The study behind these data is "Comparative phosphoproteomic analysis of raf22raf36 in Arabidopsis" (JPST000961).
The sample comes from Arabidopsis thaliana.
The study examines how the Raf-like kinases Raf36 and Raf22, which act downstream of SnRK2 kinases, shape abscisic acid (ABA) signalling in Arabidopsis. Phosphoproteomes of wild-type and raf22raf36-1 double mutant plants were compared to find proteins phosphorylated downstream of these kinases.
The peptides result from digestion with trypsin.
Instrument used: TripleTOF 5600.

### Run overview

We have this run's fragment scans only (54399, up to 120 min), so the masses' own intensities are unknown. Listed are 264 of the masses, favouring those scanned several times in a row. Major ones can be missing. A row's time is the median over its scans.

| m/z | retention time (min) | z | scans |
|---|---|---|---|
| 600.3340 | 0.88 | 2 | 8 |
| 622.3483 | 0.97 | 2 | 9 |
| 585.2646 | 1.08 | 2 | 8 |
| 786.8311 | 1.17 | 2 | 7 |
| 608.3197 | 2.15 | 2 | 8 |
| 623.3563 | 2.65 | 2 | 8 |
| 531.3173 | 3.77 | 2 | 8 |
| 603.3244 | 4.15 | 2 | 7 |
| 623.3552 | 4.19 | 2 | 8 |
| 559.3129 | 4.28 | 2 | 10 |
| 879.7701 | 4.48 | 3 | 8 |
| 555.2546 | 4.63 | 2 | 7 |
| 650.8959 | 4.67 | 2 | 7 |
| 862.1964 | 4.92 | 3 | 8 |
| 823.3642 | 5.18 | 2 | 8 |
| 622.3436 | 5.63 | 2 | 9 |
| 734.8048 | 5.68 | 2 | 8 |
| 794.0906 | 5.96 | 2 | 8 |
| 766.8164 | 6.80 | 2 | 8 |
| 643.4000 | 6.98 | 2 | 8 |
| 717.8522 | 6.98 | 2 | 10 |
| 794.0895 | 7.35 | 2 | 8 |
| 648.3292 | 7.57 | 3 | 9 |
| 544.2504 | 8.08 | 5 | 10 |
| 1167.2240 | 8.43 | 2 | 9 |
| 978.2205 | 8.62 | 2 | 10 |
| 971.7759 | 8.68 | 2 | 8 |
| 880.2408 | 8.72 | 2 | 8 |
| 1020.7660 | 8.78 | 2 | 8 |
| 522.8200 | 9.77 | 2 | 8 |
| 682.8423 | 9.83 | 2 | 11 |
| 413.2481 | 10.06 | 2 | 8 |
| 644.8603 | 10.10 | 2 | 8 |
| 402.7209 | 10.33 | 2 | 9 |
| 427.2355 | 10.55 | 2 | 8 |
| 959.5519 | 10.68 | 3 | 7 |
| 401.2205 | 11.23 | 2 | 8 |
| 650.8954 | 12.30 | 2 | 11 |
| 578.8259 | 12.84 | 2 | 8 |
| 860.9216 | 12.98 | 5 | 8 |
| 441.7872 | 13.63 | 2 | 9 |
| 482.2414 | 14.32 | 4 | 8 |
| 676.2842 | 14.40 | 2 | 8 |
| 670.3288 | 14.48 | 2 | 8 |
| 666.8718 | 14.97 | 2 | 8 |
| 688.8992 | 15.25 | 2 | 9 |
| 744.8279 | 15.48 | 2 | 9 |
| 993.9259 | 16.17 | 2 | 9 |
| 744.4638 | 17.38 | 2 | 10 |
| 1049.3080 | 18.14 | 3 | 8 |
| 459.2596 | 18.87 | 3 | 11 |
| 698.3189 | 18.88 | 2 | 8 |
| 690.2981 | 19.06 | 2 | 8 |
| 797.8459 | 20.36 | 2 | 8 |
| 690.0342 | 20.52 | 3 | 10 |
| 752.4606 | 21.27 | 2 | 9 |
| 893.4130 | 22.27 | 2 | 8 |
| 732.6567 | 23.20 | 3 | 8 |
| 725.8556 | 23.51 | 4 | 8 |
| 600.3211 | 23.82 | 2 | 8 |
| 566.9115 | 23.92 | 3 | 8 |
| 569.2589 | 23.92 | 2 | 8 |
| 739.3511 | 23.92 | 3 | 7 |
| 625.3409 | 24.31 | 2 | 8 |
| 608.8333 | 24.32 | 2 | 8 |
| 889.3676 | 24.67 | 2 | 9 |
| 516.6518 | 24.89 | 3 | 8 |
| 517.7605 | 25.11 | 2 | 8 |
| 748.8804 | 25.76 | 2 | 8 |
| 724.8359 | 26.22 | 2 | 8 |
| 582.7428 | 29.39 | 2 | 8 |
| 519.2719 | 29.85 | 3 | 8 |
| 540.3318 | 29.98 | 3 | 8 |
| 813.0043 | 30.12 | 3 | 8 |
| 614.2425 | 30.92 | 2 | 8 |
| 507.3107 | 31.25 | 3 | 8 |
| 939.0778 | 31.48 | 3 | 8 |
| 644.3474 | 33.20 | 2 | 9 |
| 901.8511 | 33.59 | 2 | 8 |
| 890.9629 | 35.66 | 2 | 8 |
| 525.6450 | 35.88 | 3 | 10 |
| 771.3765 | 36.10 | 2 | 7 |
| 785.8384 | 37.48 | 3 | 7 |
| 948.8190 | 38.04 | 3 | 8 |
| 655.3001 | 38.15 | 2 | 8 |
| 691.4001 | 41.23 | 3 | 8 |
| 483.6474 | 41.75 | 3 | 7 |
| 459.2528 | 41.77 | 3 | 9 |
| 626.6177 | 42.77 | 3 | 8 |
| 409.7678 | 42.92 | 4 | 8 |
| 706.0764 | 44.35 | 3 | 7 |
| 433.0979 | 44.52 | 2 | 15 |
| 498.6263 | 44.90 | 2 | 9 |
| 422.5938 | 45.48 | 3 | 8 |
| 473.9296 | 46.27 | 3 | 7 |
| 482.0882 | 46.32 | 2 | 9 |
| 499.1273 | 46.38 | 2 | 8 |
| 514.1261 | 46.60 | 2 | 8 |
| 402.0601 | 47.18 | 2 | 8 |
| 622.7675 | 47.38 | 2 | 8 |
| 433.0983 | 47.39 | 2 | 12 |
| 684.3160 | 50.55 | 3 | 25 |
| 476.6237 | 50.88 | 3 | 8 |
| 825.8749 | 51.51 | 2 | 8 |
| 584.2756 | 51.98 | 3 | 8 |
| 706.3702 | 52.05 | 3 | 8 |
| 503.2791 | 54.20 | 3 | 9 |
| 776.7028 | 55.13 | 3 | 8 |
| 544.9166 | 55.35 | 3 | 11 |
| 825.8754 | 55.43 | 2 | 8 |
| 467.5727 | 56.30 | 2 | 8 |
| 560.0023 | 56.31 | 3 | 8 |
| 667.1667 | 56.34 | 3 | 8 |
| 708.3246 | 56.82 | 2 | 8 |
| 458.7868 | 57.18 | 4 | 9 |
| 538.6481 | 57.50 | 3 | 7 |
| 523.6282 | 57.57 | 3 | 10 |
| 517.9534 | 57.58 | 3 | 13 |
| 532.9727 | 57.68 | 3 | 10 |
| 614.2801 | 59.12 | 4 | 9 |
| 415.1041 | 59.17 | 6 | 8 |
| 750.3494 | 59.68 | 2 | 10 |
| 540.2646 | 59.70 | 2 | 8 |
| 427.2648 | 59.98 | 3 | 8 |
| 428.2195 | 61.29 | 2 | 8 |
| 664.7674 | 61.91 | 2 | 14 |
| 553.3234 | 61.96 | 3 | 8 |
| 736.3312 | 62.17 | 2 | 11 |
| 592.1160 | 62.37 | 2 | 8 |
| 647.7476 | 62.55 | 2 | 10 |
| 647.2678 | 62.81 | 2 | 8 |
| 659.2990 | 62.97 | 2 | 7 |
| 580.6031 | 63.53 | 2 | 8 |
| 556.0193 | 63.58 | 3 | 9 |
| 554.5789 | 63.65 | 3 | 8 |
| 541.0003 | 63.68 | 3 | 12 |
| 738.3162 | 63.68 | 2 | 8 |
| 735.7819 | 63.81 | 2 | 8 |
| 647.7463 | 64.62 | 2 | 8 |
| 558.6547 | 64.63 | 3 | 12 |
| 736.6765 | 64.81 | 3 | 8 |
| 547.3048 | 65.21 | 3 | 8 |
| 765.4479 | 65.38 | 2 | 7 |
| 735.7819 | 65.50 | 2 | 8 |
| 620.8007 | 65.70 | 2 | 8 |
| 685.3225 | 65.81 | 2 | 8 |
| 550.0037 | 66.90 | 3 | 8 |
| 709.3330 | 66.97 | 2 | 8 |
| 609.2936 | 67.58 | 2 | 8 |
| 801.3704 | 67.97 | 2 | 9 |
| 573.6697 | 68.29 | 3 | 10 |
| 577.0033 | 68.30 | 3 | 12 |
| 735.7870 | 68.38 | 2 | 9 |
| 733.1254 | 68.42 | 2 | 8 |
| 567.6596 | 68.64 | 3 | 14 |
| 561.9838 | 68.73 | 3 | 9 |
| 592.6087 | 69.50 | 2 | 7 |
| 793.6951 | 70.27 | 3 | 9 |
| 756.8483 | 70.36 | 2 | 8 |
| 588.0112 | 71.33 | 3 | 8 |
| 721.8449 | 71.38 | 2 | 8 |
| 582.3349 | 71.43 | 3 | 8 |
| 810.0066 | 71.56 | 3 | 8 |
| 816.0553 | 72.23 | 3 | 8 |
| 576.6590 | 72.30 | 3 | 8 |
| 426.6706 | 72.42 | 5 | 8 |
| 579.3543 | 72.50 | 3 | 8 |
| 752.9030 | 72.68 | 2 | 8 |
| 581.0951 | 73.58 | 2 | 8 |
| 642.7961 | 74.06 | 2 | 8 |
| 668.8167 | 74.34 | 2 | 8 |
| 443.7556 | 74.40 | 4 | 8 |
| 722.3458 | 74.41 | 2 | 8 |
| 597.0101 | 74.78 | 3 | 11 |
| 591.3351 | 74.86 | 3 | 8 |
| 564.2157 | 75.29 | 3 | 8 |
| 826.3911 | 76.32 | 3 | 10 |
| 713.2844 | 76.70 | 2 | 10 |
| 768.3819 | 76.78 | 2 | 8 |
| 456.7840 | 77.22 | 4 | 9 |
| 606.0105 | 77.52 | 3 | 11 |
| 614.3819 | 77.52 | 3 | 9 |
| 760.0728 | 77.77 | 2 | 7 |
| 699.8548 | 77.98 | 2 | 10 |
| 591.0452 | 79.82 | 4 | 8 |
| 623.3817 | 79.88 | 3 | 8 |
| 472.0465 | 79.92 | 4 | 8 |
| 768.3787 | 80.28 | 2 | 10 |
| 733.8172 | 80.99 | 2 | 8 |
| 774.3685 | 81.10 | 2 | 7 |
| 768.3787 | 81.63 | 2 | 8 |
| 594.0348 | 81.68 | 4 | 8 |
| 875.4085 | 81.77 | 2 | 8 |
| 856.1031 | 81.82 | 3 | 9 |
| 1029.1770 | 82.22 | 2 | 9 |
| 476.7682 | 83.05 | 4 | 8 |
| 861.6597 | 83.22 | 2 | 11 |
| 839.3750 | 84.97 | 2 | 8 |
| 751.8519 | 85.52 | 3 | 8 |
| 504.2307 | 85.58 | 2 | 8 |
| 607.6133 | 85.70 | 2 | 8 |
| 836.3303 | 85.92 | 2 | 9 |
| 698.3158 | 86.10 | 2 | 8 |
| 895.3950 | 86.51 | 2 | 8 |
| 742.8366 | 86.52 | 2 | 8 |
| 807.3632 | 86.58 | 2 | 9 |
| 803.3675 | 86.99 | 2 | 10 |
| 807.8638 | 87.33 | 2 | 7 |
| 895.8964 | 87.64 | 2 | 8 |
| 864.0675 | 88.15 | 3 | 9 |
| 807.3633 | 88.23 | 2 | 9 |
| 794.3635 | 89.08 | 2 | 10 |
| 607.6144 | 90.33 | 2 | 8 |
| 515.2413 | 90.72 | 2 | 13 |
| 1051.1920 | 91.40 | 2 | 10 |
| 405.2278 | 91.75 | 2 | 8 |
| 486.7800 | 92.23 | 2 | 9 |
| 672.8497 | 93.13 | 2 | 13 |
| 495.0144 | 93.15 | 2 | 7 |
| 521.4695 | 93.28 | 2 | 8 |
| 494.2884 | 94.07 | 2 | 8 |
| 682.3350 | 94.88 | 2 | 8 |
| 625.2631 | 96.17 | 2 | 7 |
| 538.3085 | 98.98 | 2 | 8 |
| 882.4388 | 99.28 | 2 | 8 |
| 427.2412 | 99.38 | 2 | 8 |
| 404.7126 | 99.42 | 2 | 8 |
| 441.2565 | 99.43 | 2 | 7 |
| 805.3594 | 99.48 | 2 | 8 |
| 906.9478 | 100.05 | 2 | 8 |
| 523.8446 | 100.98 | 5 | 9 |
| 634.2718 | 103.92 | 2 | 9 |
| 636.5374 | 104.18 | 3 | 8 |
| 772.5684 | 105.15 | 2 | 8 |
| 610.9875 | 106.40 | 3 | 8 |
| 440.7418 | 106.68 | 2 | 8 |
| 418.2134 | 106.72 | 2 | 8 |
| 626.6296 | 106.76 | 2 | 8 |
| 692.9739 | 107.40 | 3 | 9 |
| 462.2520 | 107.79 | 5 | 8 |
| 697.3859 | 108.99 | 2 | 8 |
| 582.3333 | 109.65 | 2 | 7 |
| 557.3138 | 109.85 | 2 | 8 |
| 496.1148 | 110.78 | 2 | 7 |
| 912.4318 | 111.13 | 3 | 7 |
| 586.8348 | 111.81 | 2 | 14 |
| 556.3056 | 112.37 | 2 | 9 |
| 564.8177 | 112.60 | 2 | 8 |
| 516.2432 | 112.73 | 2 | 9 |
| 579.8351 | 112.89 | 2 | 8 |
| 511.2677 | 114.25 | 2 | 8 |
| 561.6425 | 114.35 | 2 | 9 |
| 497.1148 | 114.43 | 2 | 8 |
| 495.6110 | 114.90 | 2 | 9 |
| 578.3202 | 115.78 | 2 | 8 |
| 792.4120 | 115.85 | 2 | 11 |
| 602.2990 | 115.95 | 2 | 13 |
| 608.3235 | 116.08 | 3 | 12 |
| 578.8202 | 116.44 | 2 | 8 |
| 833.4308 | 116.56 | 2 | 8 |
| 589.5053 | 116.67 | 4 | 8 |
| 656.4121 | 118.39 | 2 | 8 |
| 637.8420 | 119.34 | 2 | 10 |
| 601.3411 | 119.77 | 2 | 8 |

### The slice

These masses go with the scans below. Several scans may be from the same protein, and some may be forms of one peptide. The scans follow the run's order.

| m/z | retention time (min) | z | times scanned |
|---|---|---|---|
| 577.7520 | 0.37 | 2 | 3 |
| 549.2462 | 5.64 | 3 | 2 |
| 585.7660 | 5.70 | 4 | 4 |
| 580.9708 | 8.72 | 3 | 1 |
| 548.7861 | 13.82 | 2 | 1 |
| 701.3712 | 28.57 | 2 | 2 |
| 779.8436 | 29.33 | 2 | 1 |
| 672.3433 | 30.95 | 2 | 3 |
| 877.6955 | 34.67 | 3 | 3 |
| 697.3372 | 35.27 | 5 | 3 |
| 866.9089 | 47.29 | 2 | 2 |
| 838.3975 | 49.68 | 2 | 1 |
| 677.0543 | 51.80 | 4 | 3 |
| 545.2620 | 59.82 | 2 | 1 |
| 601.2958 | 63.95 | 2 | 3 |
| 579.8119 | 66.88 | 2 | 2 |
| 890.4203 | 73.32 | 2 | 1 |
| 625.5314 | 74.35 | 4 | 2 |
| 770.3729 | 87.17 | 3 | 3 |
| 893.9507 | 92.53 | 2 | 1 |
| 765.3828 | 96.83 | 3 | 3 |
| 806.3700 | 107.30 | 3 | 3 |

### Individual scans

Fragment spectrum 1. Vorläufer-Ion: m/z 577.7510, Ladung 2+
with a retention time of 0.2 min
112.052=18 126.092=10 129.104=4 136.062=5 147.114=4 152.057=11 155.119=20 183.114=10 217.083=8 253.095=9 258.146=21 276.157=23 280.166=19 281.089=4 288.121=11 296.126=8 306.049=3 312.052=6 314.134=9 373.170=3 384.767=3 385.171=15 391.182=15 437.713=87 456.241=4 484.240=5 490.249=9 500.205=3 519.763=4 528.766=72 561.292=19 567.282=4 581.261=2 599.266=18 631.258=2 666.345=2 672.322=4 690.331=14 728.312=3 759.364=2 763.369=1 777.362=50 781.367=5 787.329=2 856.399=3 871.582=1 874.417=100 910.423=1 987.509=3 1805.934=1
Leading candidate: S(+79.97)LPSEAVDEK
Estimated probability: 99%
What each peak is:
129.10,y1-H2O+
147.11,y1+
183.11,b2-H3PO4+
217.08,int SE
253.10,a2+
258.15,y2-H2O+
276.16,y2+
280.17,b3-H3PO4+
281.09,b2+
288.12,int SEA
296.13,int PSE-H2O
314.13,int PSE
373.17,y3-H2O+
385.17,int PSEA
391.18,y3+
437.71,y8++
484.24,int PSEAV
490.25,y4+
528.77,prec-H3PO4++
561.29,y5+
567.28,b6-H3PO4+
599.27,int PSEAVD
666.35,b7-H3PO4+
672.32,y6-H2O+
690.33,y6+
759.36,y7-H2O+
777.36,y7+
781.37,b8-H3PO4+
856.40,y8-H2O+
874.42,y8+
910.42,b9-H3PO4+
987.51,y9+

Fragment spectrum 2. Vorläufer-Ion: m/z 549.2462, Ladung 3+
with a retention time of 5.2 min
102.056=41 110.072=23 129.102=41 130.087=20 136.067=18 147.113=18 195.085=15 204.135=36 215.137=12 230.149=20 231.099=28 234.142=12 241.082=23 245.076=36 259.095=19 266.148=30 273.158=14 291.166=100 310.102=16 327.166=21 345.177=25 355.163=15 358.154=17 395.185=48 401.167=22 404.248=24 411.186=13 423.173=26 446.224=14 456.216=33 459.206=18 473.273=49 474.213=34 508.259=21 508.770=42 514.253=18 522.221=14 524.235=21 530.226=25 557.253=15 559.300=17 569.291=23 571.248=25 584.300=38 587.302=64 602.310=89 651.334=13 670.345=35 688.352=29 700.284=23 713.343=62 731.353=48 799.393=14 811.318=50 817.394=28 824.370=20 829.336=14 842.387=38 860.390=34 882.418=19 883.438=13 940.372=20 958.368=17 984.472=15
Leading candidate: TKDELTEEES(+79.97)LSGK
Estimated probability: 95%
What each peak is:
102.06,immonium E
129.10,y1-H2O+
130.09,y1-NH3+
147.11,y1+
204.14,y2+
215.14,int LT
230.15,b2+
231.10,int TE
241.08,int EE-H2O
245.08,int DE
259.10,int EE
273.16,y3-H2O+
291.17,y3+
327.17,b3-H2O+
345.18,b3+
404.25,y4+
446.22,a4+
456.22,b4-H2O+
459.21,int DELT
473.27,y5-H3PO4+
474.21,b4+
530.23,y9++
569.29,b5-H2O+
571.25,y5+
587.30,b5+
602.31,y6-H3PO4+
670.35,b6-H2O+
688.35,b6+
700.28,y6+
731.35,y7-H3PO4+
799.39,b7-H2O+
811.32,y7-H2O+
817.39,b7+
829.34,y7+
860.39,y8-H3PO4+
940.37,y8-H2O+
958.37,y8+

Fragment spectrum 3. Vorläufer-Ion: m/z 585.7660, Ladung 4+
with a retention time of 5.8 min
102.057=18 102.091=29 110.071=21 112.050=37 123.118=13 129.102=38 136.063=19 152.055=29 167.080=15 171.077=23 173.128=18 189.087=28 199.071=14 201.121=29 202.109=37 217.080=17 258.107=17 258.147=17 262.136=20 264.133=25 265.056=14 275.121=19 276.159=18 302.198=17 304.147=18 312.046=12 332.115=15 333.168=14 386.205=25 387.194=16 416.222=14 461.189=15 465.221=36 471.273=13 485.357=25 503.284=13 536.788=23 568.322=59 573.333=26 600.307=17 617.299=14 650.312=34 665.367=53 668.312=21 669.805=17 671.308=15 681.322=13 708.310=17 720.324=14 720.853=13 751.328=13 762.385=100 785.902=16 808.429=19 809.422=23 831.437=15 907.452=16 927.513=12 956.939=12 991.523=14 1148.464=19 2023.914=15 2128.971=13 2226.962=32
Leading candidate: LSEDTGS(+79.97)PHHHADILM(+15.99)VQEK
Estimated probability: 65%
Close rivals: LSEDT(+79.97)GSPHHHADILM(+15.99)VQEK (20%)
What each peak is under the best match:
102.06,immonium E
110.07,immonium H
129.10,y1-H2O+
173.13,a2+
201.12,b2+
258.15,y2-H2O+
276.16,y2+
386.21,y3-H2O+
387.19,y3-NH3+
461.19,int HHAD
503.28,y4+
600.31,y10++
650.31,y5+
785.90,y13++
927.51,y8-CH4SO+
956.94,y17-H3PO4++
991.52,y8+
2128.97,y19-H3PO4+
2226.96,y19+

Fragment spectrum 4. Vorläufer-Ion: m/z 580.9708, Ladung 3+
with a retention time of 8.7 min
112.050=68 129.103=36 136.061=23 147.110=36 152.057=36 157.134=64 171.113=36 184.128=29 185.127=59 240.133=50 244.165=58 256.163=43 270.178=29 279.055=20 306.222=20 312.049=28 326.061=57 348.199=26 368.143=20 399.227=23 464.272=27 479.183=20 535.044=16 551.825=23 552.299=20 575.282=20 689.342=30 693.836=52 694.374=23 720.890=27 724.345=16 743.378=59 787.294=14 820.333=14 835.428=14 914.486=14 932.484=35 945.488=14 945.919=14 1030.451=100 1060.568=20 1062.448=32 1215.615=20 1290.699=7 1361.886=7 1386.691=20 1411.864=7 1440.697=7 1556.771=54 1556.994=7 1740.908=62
Leading candidate: ALAVVEKPIEEHT(+79.97)PK
Estimated probability: 99%
What each peak is:
129.10,y1-H2O+
147.11,y1+
157.13,a2+
171.11,int AV
185.13,b2+
244.17,y2+
256.16,b3+
693.84,y11++
694.37,y12-H3PO4++
743.38,y12++
820.33,y6+
835.43,y14++
932.48,y8-H3PO4+
1030.45,y8+
1060.57,y9-H3PO4+
1386.69,y11+
1556.77,y13+

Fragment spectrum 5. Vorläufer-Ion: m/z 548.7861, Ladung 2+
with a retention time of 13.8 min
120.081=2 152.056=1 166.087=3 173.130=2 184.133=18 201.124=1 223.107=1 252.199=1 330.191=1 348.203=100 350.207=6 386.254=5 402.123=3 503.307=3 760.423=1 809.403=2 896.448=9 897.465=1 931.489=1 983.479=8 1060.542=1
Leading candidate: ISSSKGSLGGGF
Estimated probability: 99%
What each peak is:
120.08,immonium F
166.09,y1+
173.13,a2+
201.12,b2+
223.11,y2+
760.42,b8+
896.45,y10+
931.49,b11+
983.48,y11+

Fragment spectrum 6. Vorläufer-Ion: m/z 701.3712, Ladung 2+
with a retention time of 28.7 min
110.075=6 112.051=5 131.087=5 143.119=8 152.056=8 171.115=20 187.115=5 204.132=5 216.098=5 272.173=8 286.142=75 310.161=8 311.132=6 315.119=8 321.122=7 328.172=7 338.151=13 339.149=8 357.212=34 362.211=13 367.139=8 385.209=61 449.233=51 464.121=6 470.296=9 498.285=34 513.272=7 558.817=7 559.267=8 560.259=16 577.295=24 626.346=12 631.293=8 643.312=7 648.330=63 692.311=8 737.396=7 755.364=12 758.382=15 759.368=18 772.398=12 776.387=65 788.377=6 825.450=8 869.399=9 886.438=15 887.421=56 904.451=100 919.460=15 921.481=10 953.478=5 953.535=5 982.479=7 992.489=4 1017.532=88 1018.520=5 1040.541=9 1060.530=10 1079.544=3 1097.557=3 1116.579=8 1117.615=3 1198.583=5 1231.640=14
Leading candidate: GLDVIQQAQSGTGK
Estimated probability: 99%
What each peak is:
143.12,a2+
171.12,b2+
204.13,y2+
216.10,int QS
286.14,b3+
357.21,a4+
385.21,b4+
449.23,y5+
470.30,a5+
498.29,b5+
560.26,y6-NH3+
577.30,y6+
626.35,b6+
631.29,y7-NH3+
648.33,y7+
737.40,b7-NH3+
758.38,y8-H2O+
759.37,y8-NH3+
776.39,y8+
825.45,b8+
886.44,y9-H2O+
887.42,y9-NH3+
904.45,y9+
1017.53,y10+
1040.54,b10+
1079.54,b11-H2O+
1097.56,b11+
1116.58,y11+
1198.58,b12+
1231.64,y12+

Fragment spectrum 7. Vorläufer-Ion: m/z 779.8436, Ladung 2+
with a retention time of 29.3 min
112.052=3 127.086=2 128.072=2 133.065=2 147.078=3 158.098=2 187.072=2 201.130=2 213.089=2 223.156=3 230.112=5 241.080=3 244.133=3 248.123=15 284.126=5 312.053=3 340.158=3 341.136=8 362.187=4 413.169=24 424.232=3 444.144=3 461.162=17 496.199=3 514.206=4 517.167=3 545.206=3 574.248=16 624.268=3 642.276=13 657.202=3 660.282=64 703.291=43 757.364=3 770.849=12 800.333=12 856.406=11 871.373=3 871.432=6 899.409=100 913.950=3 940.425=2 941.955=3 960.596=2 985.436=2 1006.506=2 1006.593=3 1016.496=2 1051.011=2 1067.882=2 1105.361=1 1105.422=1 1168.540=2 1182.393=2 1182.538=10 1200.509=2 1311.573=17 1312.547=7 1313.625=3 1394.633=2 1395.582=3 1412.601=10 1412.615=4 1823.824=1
Leading candidate: unknown

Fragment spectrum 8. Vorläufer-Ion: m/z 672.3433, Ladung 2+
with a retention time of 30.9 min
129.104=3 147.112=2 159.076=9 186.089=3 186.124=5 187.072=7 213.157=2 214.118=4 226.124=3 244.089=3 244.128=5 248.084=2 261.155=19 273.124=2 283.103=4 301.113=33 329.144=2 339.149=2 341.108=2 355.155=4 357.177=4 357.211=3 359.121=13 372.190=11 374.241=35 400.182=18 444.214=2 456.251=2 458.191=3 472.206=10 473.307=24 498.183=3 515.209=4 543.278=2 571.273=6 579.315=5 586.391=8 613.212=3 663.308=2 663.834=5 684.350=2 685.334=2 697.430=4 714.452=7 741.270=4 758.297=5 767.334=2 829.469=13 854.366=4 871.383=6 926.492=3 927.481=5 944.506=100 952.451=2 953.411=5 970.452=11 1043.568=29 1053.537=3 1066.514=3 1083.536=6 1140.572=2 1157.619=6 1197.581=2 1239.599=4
Leading candidate: DANVDDQIVLNK
Estimated probability: 99%
What each peak is:
129.10,y1-H2O+
147.11,y1+
159.08,a2+
186.09,int AN
186.12,int NV-CO
187.07,b2+
214.12,int NV
244.13,y2-NH3+
261.16,y2+
273.12,a3+
283.10,b3-H2O+
301.11,b3+
329.14,int NVD
357.18,int DQI
357.21,y3-NH3+
359.12,int DDQ
372.19,a4+
374.24,y3+
400.18,b4+
458.19,int VDDQ
472.21,int DDQI
473.31,y4+
498.18,b5-NH3+
515.21,b5+
579.32,y10++
586.39,y5+
613.21,b6-NH3+
663.83,prec-NH3++
697.43,y6-NH3+
714.45,y6+
741.27,b7-NH3+
758.30,b7+
829.47,y7+
854.37,b8-NH3+
871.38,b8+
926.49,y8-H2O+
927.48,y8-NH3+
944.51,y8+
952.45,b9-H2O+
953.41,b9-NH3+
970.45,b9+
1043.57,y9+
1066.51,b10-NH3+
1083.54,b10+
1140.57,y10-NH3+
1157.62,y10+
1197.58,b11+

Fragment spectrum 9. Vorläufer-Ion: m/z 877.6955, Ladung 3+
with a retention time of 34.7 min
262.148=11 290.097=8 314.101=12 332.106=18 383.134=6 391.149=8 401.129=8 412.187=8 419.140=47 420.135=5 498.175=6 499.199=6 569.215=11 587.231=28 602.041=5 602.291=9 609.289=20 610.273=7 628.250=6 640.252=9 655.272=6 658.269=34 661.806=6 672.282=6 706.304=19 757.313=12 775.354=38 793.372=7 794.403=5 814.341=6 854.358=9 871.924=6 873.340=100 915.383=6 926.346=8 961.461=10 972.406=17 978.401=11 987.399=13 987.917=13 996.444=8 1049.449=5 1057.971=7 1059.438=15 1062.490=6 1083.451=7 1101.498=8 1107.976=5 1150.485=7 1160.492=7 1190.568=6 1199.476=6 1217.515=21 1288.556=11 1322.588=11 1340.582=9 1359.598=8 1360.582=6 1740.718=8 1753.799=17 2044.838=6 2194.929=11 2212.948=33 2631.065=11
Leading candidate: (+42.01)-SSDSPAAGDGGEQAAAGTSVPS(+79.97)PSYDK
Estimated probability: 90%
What each peak is:
290.10,int SDS
314.10,b3-H2O+
332.11,b3+
391.15,a4+
401.13,b4-H2O+
419.14,b4+
498.18,b5-H2O+
569.22,b6-H2O+
587.23,b6+
609.29,y5+
640.25,b7-H2O+
658.27,b7+
775.35,y7-H3PO4+
873.34,y7+
926.35,b11-H2O+
961.46,y9-H3PO4+
972.41,y8+
978.40,y20-H2O++
987.40,y20++
1049.45,y22-H2O++
1057.97,y23-H3PO4++
1059.44,y9+
1062.49,y10-H3PO4+
1101.50,y24-H3PO4++
1150.49,y24++
1160.49,y10+
1190.57,y12-H3PO4+
1199.48,y11-H2O+
1217.52,y11+
1288.56,y12+
1359.60,y13+
1740.72,b20-H2O+
2044.84,y21+
2194.93,y23-H2O+
2212.95,y23+
2631.07,prec+

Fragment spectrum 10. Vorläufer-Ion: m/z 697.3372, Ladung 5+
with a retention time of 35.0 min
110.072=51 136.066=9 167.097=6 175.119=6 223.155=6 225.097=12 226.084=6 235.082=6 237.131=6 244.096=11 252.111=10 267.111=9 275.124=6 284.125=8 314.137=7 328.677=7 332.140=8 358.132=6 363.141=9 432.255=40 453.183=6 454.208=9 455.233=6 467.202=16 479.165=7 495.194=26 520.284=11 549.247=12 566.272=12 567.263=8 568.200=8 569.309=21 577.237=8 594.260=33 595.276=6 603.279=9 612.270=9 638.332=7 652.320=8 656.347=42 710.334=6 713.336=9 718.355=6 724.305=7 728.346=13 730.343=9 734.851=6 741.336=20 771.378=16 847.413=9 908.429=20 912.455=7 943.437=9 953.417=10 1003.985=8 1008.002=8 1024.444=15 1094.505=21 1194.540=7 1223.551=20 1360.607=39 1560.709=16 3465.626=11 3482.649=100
Leading candidate: NENHVFPDAIGHHIQNVTVHEGEHDSHGSIR
Estimated probability: 90%
What each peak is:
110.07,immonium H
175.12,y1+
225.10,int SH
226.08,b2-H2O+
244.10,b2+
252.11,int NH
267.11,int HE
275.12,int HH
284.13,int PDA
328.68,y6++
358.13,b3+
432.26,y4+
454.21,y12+++
467.20,a4+
495.19,b4+
566.27,a5+
569.31,y5+
577.24,b5-NH3+
594.26,b5+
603.28,y11-H2O++
612.27,y11++
638.33,y6-H2O+
656.35,y6+
713.34,a6+
724.31,b6-NH3+
730.34,y13++
734.85,b13++
741.34,b6+
771.38,y7+
908.43,y8+
953.42,b8+
1003.99,b18-NH3++
1008.00,y18++
1024.44,b9+
1094.51,y10+
1194.54,b11+
1223.55,y11+
1360.61,y12+
1560.71,y14+
3482.65,prec+

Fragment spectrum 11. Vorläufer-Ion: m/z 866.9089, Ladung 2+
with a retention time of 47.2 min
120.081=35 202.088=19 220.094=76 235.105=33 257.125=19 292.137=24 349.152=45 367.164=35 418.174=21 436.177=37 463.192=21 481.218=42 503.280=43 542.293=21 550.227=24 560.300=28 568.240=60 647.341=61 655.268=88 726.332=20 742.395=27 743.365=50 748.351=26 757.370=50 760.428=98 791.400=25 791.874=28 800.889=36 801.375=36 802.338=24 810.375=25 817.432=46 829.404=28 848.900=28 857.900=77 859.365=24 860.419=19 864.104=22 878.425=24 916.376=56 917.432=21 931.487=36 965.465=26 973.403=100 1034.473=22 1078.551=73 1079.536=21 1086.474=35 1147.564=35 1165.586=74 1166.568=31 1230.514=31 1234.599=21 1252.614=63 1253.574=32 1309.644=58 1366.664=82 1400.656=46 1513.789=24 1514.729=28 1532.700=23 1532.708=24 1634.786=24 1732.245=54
Compared with scan 5, this peptide measures about 636.25 Da heavier. Shared peaks include scan 5's b8+ and b11+. Shifted by that mass: that scan's y1+ to 802.34 (y9+ here), y2+ to 859.37 (y10+ here), y10+ to 1532.70 (y18+ here).
Leading candidate: ISSSKGSLGGGFSSGGFSGG
Estimated probability: 99%
What each peak is:
120.08,immonium F
220.09,y3+
349.15,y4-H2O+
367.16,y4+
463.19,y6-H2O+
503.28,b5+
542.29,b6-H2O+
550.23,y7-H2O+
560.30,b6+
568.24,y7+
647.34,b7+
655.27,y8+
742.40,b8-H2O+
748.35,b17-H2O++
757.37,b17++
760.43,b8+
791.87,b18-H2O++
800.89,b18++
801.38,y19-H2O++
802.34,y9+
810.38,y19++
817.43,b9+
829.40,b19++
857.90,prec-H2O++
859.37,y10+
916.38,y11+
931.49,b11+
973.40,y12+
1078.55,b12+
1086.47,y13+
1147.56,b13-H2O+
1165.59,b13+
1234.60,b14-H2O+
1252.61,b14+
1309.64,b15+
1366.66,b16+
1532.70,y18+

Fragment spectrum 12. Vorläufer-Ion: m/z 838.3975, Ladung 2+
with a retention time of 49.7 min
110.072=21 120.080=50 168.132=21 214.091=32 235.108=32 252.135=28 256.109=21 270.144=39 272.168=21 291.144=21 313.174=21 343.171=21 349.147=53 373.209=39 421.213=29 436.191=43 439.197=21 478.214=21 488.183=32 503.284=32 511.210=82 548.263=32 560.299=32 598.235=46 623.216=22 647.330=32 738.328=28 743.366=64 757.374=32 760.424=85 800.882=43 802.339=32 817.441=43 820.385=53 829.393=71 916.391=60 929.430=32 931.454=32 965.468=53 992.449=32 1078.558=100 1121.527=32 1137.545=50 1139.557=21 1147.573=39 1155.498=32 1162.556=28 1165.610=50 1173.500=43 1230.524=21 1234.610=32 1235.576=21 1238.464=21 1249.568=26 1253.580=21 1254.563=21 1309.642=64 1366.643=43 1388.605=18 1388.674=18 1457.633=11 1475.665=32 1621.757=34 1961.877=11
Relative to scan 11, this peptide measures about 57.02 Da lighter. The peaks in common include scan 11's b7+, b8+, b9+, b12+, b15+, b16+, b17++ and b18++. Moved by the same mass: scan 11's y7+ to 511.21 (y6+ here), y8+ to 598.24 (y7+ here), y10+ to 802.34 (y9+ here), y12+ to 916.39 (y11+ here), y18+ to 1475.67 (y17+ here).
Leading candidate: ISSSKGSLGGGFSSGGFSG
Estimated probability: 99%
What each peak is:
120.08,immonium F
235.11,int FS
270.14,b3-H2O+
349.15,y4-H2O+
503.28,b5+
511.21,y6+
560.30,b6+
598.24,y7+
647.33,b7+
738.33,y17++
757.37,b17++
760.42,b8+
800.88,b18++
802.34,y9+
817.44,b9+
829.39,prec-H2O++
916.39,y11+
1078.56,b12+
1147.57,b13-H2O+
1155.50,y14-H2O+
1173.50,y14+
1234.61,b14-H2O+
1235.58,b14-NH3+
1309.64,b15+
1366.64,b16+
1475.67,y17+

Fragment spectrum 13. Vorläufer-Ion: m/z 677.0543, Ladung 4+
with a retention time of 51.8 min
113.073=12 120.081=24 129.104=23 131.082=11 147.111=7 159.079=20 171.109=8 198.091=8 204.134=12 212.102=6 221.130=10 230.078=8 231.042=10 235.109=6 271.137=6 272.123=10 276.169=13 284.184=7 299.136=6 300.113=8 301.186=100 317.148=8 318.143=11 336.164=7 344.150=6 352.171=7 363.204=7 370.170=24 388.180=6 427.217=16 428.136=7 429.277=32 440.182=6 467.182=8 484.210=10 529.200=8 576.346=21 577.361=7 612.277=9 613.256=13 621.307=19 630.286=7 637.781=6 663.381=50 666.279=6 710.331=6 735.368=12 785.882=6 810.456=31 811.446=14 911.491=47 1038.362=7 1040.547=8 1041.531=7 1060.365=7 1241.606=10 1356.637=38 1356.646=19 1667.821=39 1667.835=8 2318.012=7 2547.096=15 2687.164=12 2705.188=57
Leading candidate: GTGTANQC(+305.07)PTIDGGSETFSFKPGK
Estimated probability: 90%
What each peak is:
120.08,immonium F
131.08,a2+
147.11,y1+
159.08,b2+
198.09,b3-H2O+
204.13,y2+
230.08,int DGG
235.11,int FS
276.17,int FK
299.14,b4-H2O+
301.19,y3+
317.15,b4+
363.20,int SFK
370.17,b5-H2O+
388.18,b5+
427.22,int PTID
429.28,y4+
484.21,b6-H2O+
576.35,y5+
612.28,b7-H2O+
613.26,b7-NH3+
621.31,y12++
630.29,b7+
663.38,y6+
735.37,y14++
785.88,y15++
810.46,y7+
911.49,y8+
1038.36,b8+
1040.55,y9+
1241.61,y12+
1356.65,y13+
1667.82,y16+
2318.01,y19+
2547.10,y22+
2705.19,prec+

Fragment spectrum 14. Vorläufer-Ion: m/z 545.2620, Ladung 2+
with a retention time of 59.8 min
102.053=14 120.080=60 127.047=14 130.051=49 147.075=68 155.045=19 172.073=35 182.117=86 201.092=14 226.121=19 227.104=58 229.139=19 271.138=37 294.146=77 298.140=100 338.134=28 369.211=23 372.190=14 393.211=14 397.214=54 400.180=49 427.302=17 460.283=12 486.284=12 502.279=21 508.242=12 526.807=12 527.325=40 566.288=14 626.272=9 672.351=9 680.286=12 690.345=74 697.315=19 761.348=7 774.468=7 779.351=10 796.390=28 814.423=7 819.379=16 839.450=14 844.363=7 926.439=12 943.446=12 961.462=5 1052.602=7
Leading candidate: GNVEPEAVFQ
Estimated probability: 99%
What each peak is:
102.05,immonium E
120.08,immonium F
130.05,y1-NH3+
147.08,y1+
155.05,b2-NH3+
172.07,b2+
271.14,b3+
294.15,y2+
298.14,int PEA
393.21,y3+
400.18,b4+
626.27,b6+
680.29,b7-NH3+
690.35,y6+
697.32,b7+
779.35,b8-NH3+
796.39,b8+
819.38,y7+
926.44,b9-NH3+
943.45,b9+

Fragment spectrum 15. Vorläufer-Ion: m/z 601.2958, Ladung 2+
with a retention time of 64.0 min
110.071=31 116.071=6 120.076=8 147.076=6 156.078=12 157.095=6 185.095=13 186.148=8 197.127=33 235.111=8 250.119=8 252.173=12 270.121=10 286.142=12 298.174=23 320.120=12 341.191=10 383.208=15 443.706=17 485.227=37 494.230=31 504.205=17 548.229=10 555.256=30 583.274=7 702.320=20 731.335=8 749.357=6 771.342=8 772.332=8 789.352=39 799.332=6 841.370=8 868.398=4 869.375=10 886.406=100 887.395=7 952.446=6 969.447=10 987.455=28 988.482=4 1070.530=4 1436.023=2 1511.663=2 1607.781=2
Leading candidate: LTTPSFGDLNH
Estimated probability: 99%
What each peak is:
110.07,immonium H
156.08,y1+
197.13,b2-H2O+
270.12,y2+
286.14,int TPS
298.17,b3-H2O+
383.21,y3+
443.71,y8++
485.23,y9-H2O++
494.23,y9++
555.26,y5+
702.32,y6+
771.34,y7-H2O+
772.33,y7-NH3+
789.35,y7+
868.40,y8-H2O+
869.38,y8-NH3+
886.41,y8+
969.45,y9-H2O+
987.46,y9+

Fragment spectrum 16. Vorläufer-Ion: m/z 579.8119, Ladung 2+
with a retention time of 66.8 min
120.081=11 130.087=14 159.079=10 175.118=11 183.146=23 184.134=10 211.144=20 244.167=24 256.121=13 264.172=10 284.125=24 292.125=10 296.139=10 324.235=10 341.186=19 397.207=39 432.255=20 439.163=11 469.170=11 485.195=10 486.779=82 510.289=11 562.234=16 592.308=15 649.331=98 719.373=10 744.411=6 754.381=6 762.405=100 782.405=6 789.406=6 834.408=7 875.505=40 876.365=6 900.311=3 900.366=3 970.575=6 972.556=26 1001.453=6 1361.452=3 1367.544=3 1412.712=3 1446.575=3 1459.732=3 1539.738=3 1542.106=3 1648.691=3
Leading candidate: DAPIIGSFNPK
Estimated probability: 99%
What each peak is:
120.08,immonium F
130.09,y1-NH3+
159.08,a2+
211.14,int PI
244.17,y2+
284.13,b3+
341.19,y3-NH3+
397.21,b4+
486.78,y9++
510.29,b5+
592.31,y5+
649.33,y6+
744.41,y7-H2O+
762.41,y7+
875.51,y8+
972.56,y9+

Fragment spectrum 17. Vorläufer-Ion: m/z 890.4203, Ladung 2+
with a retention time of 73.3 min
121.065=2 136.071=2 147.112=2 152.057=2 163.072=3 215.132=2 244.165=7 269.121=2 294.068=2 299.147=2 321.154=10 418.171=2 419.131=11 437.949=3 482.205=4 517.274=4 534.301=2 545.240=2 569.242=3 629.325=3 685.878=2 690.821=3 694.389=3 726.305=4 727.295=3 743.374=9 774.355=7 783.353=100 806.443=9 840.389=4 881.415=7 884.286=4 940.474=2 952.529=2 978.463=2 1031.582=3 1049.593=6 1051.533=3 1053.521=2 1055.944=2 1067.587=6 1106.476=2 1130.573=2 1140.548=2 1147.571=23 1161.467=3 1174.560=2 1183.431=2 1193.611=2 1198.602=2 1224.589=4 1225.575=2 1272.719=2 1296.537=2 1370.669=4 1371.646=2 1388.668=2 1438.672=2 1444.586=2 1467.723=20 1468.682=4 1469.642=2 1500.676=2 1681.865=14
Leading candidate: LTPPGS(+79.97)PPILSASGT(+79.97)PK
Estimated probability: 75%
Close rivals: LTPPGS(+79.97)PPILSAS(+79.97)GTPK (10%); LT(+79.97)PPGSPPILSASGT(+79.97)PK (10%)
What each peak is under the best match:
147.11,y1+
244.17,y2+
419.13,int PPGS(+79.97)
482.21,y4+
569.24,y5+
629.33,y7-H3PO4+
726.31,y14-NH3++
727.30,y7+
774.36,y15-H2O++
783.35,y15++
840.39,y8+
881.42,prec-H2O++
952.53,y10-H3PO4+
1049.59,y11-H3PO4+
1053.52,b10+
1140.55,b11+
1147.57,y11+
1193.61,b12-H2O+
1370.67,y14-H3PO4+
1438.67,b15-H3PO4+
1467.72,y15-H3PO4+

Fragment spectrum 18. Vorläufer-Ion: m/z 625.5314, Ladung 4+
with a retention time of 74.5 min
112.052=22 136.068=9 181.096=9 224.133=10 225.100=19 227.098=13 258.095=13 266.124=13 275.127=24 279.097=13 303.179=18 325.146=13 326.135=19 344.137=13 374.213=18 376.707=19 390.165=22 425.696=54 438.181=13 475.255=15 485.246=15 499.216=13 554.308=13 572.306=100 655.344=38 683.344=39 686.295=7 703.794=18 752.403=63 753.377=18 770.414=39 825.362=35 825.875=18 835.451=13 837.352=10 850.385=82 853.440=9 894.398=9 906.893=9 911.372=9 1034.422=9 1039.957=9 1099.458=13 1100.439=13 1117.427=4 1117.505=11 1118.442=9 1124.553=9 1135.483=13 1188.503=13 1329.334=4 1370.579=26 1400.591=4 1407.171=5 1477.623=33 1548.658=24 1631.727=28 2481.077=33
Leading candidate: HSHHHHSSSTPSSAATPT(+79.97)PTAGAR
Estimated probability: 99%
What each peak is:
225.10,b2+
303.18,y3+
374.21,y4+
376.71,y8-H3PO4++
425.70,y8++
475.26,y5+
499.22,b4+
554.31,y6-H2O+
572.31,y6+
655.34,y7-H3PO4+
703.79,b13++
752.40,y8-H3PO4+
825.36,b16++
850.39,y8+
853.44,y9-H3PO4+
1034.42,b9+
1135.48,b10+
1477.62,b14+
1548.66,b15+
1631.73,b16-H2O+

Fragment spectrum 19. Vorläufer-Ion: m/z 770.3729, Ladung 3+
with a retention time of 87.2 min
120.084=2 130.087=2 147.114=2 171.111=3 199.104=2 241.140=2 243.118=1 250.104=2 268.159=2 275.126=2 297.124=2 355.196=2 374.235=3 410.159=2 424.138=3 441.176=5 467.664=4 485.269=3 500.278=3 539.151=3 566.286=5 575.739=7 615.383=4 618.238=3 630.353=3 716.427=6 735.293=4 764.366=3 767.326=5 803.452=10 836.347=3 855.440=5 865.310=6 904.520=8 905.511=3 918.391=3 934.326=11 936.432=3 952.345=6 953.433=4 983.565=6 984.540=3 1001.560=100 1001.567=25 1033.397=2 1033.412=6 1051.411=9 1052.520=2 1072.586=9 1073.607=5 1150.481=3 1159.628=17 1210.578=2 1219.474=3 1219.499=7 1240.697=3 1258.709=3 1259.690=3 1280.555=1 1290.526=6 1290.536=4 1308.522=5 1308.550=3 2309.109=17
Leading candidate: DNQT(+79.97)PTQSVVSAPTSTLQNLK
Estimated probability: 98%
What each peak is:
130.09,y1-NH3+
147.11,y1+
355.20,int VSAP
374.24,y3+
441.18,b4-H3PO4+
485.27,y4-NH3+
539.15,b4+
615.38,y5+
716.43,y6+
764.37,prec-H2O+++
767.33,b7-H3PO4+
803.45,y7+
865.31,b7+
904.52,y8+
934.33,b8-H2O+
952.35,b8+
953.43,b9-H3PO4+
983.57,y9-H2O+
984.54,y9-NH3+
1001.56,y9+
1033.40,b9-H2O+
1051.41,b9+
1052.52,b10-H3PO4+
1072.59,y10+
1150.48,b10+
1159.63,y11+
1210.58,b12-H3PO4+
1219.50,b11-H2O+
1240.70,y12-H2O+
1258.71,y12+
1280.56,a12+
1290.54,b12-H2O+
1308.55,b12+
2309.11,prec+

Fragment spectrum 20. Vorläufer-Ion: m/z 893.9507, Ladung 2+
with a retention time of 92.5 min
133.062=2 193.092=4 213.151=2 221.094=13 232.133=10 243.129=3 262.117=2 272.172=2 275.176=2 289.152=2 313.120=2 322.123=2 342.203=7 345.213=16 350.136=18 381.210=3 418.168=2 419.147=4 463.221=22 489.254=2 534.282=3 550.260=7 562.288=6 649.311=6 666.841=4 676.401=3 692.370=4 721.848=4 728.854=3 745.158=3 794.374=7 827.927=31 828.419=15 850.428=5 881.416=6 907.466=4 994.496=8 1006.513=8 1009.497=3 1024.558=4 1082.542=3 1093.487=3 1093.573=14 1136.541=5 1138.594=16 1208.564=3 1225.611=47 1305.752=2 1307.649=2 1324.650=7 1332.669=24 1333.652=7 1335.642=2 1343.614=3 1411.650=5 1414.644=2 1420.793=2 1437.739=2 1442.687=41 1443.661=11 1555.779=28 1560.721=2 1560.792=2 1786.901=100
Leading candidate: GYELVSGGTDNHLVLVN
Estimated probability: 99%
What each peak is:
133.06,y1+
221.09,b2+
232.13,y2+
342.20,int ELV
345.21,y3+
350.14,b3+
463.22,b4+
562.29,b5+
649.31,b6+
721.85,b14++
827.93,b16++
1006.51,y9-H2O+
1024.56,y9+
1093.49,b11+
1138.59,y11+
1225.61,y12+
1307.65,y13-NH3+
1343.61,b13+
1442.69,b14+
1555.78,b15+
1786.90,prec+

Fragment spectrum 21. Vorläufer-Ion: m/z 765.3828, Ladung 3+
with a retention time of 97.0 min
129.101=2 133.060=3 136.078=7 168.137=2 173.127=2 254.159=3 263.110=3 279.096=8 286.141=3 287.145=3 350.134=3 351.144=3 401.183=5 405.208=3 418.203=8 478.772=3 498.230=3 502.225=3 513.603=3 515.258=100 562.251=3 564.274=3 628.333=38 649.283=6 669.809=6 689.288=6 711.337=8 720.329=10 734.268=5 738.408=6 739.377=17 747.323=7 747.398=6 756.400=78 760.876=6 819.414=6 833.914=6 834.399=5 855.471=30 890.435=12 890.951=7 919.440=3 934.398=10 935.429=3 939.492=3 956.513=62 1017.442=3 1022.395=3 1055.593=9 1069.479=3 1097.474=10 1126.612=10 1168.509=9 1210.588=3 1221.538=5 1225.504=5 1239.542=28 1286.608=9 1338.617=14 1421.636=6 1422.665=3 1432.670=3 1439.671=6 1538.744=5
Leading candidate: FKEEDGIDYAAVTVQLPGGER
Estimated probability: 99%
What each peak is:
136.08,immonium Y
279.10,int DY
286.14,int DGI
350.13,int DYA
401.18,y4-NH3+
405.21,b3+
418.20,y4+
498.23,y5-NH3+
515.26,y5+
628.33,y6+
649.28,b5+
669.81,b12++
689.29,b6-NH3+
711.34,b13-H2O++
720.33,b13++
739.38,y7-NH3+
756.40,y7+
760.88,b14-H2O++
833.91,b15++
855.47,y8+
890.44,b16++
934.40,b8+
939.49,y9-NH3+
956.51,y9+
1055.59,y10+
1069.48,a9+
1097.47,b9+
1126.61,y11+
1168.51,b10+
1221.54,b11-H2O+
1239.54,b11+
1338.62,b12+
1421.64,b13-H2O+
1422.67,b13-NH3+
1439.67,b13+
1538.74,b14+

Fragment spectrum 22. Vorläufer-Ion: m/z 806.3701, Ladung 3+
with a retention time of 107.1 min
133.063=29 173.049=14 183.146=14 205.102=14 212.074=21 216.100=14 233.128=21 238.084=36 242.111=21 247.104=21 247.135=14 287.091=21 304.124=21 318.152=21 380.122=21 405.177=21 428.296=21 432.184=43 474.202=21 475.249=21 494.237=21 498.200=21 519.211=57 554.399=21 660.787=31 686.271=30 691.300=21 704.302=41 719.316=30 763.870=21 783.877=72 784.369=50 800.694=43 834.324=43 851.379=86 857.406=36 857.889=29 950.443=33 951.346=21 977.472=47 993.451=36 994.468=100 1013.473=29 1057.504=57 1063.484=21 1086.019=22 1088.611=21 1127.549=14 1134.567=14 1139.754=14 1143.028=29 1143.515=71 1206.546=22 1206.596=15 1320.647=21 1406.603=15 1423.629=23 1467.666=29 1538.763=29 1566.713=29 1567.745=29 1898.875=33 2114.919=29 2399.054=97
Leading candidate: SGPYGQTFRPDNFVFGQSGAGNN
Estimated probability: 99%
What each peak is:
133.06,y1+
216.10,int QS
242.11,b3+
247.10,y2+
304.12,y3+
405.18,b4+
432.18,y5+
474.20,int PDNF
519.21,y6+
691.30,b7+
704.30,y8+
783.88,b14++
800.69,prec-NH3+++
834.32,y9-NH3+
851.38,y9+
857.41,b15++
950.44,y10+
993.45,b18++
994.47,b9+
1013.47,b19-NH3++
1057.50,b20++
1086.02,b21++
1143.03,b22++
1206.55,b11+
1406.60,y14-NH3+
1423.63,y14+
1467.67,b13+
1566.71,b14+
1898.88,b17+

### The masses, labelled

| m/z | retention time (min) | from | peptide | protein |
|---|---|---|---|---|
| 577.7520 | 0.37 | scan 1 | S(+79.97)LPSEAVDEK | SHM1 |
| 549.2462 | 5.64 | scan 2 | TKDELTEEES(+79.97)LSGK | PIP2-6 |
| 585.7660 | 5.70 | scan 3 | LSEDTGS(+79.97)PHHHADILM(+15.99)VQEK (site uncertain) | ARID3 |
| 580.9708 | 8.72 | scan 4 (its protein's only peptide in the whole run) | ALAVVEKPIEEHT(+79.97)PK | DBP (rests on one peptide) |
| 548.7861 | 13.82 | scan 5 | ISSSKGSLGGGF | KRT10 of Homo sapiens (or a close relative), a contaminant |
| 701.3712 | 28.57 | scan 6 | GLDVIQQAQSGTGK | EIF4A1 (or a close relative) |
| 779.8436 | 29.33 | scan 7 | no label | - |
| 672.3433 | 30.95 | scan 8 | DANVDDQIVLNK | RPL21 |
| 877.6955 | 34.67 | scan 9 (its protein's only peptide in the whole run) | (+42.01)-SSDSPAAGDGGEQAAAGTSVPS(+79.97)PSYDK | VIK (rests on one peptide) |
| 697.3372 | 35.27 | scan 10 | NENHVFPDAIGHHIQNVTVHEGEHDSHGSIR | Bet v I/Major latex protein domain-containing protein (A0A178V4S8) |
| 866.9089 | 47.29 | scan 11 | ISSSKGSLGGGFSSGGFSGG | KRT10 of Homo sapiens (or a close relative), a contaminant |
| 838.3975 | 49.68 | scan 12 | ISSSKGSLGGGFSSGGFSG | KRT10 of Homo sapiens (or a close relative), a contaminant |
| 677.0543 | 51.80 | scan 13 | GTGTANQC(+305.07)PTIDGGSETFSFKPGK | PSBO1 |
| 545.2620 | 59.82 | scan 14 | GNVEPEAVFQ | CCH |
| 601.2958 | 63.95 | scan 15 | LTTPSFGDLNH | TUBB3 (or a close relative) |
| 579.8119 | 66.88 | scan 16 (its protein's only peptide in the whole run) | DAPIIGSFNPK | TSN2 (or a close relative) (rests on one peptide) |
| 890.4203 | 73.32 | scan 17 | LTPPGS(+79.97)PPILSASGT(+79.97)PK (site uncertain) | At4g15545 |
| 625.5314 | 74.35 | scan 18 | HSHHHHSSSTPSSAATPT(+79.97)PTAGAR | PHOS32 |
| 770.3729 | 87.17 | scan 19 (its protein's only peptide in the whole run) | DNQT(+79.97)PTQSVVSAPTSTLQNLK | RPN3B (rests on one peptide) |
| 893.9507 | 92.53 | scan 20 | GYELVSGGTDNHLVLVN | SHM1 |
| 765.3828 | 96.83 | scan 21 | FKEEDGIDYAAVTVQLPGGER | PSBO1 (or a close relative) |
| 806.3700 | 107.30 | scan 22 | SGPYGQTFRPDNFVFGQSGAGNN | TUBB3 |

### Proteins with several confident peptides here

- Scans 1 and 20: 2 peptides of Serine hydroxymethyltransferase 1, mitochondrial (SHM1, Q9SZJ5). These scans cover residues 31-40 and 374-390 of its 517 residues.
- Scans 5, 11 and 12: 3 peptides of Keratin, type I cytoskeletal 10 (KRT10, P13645, Homo sapiens), a common contaminant. These scans cover residues 36-55 of its 584 residues.
- Scans 13 and 21: 2 peptides of Oxygen-evolving enhancer protein 1-1, chloroplastic (PSBO1, P23321). These scans cover residues 107-130 and 188-208 of its 332 residues. 1 of the peptides could also come from a close relative.
- Scans 15 and 22: 2 peptides of Tubulin beta-3 chain (TUBB3, Q9ASR0). These scans cover residues 78-100 and 217-227 of its 450 residues. 1 of the peptides could also come from a close relative.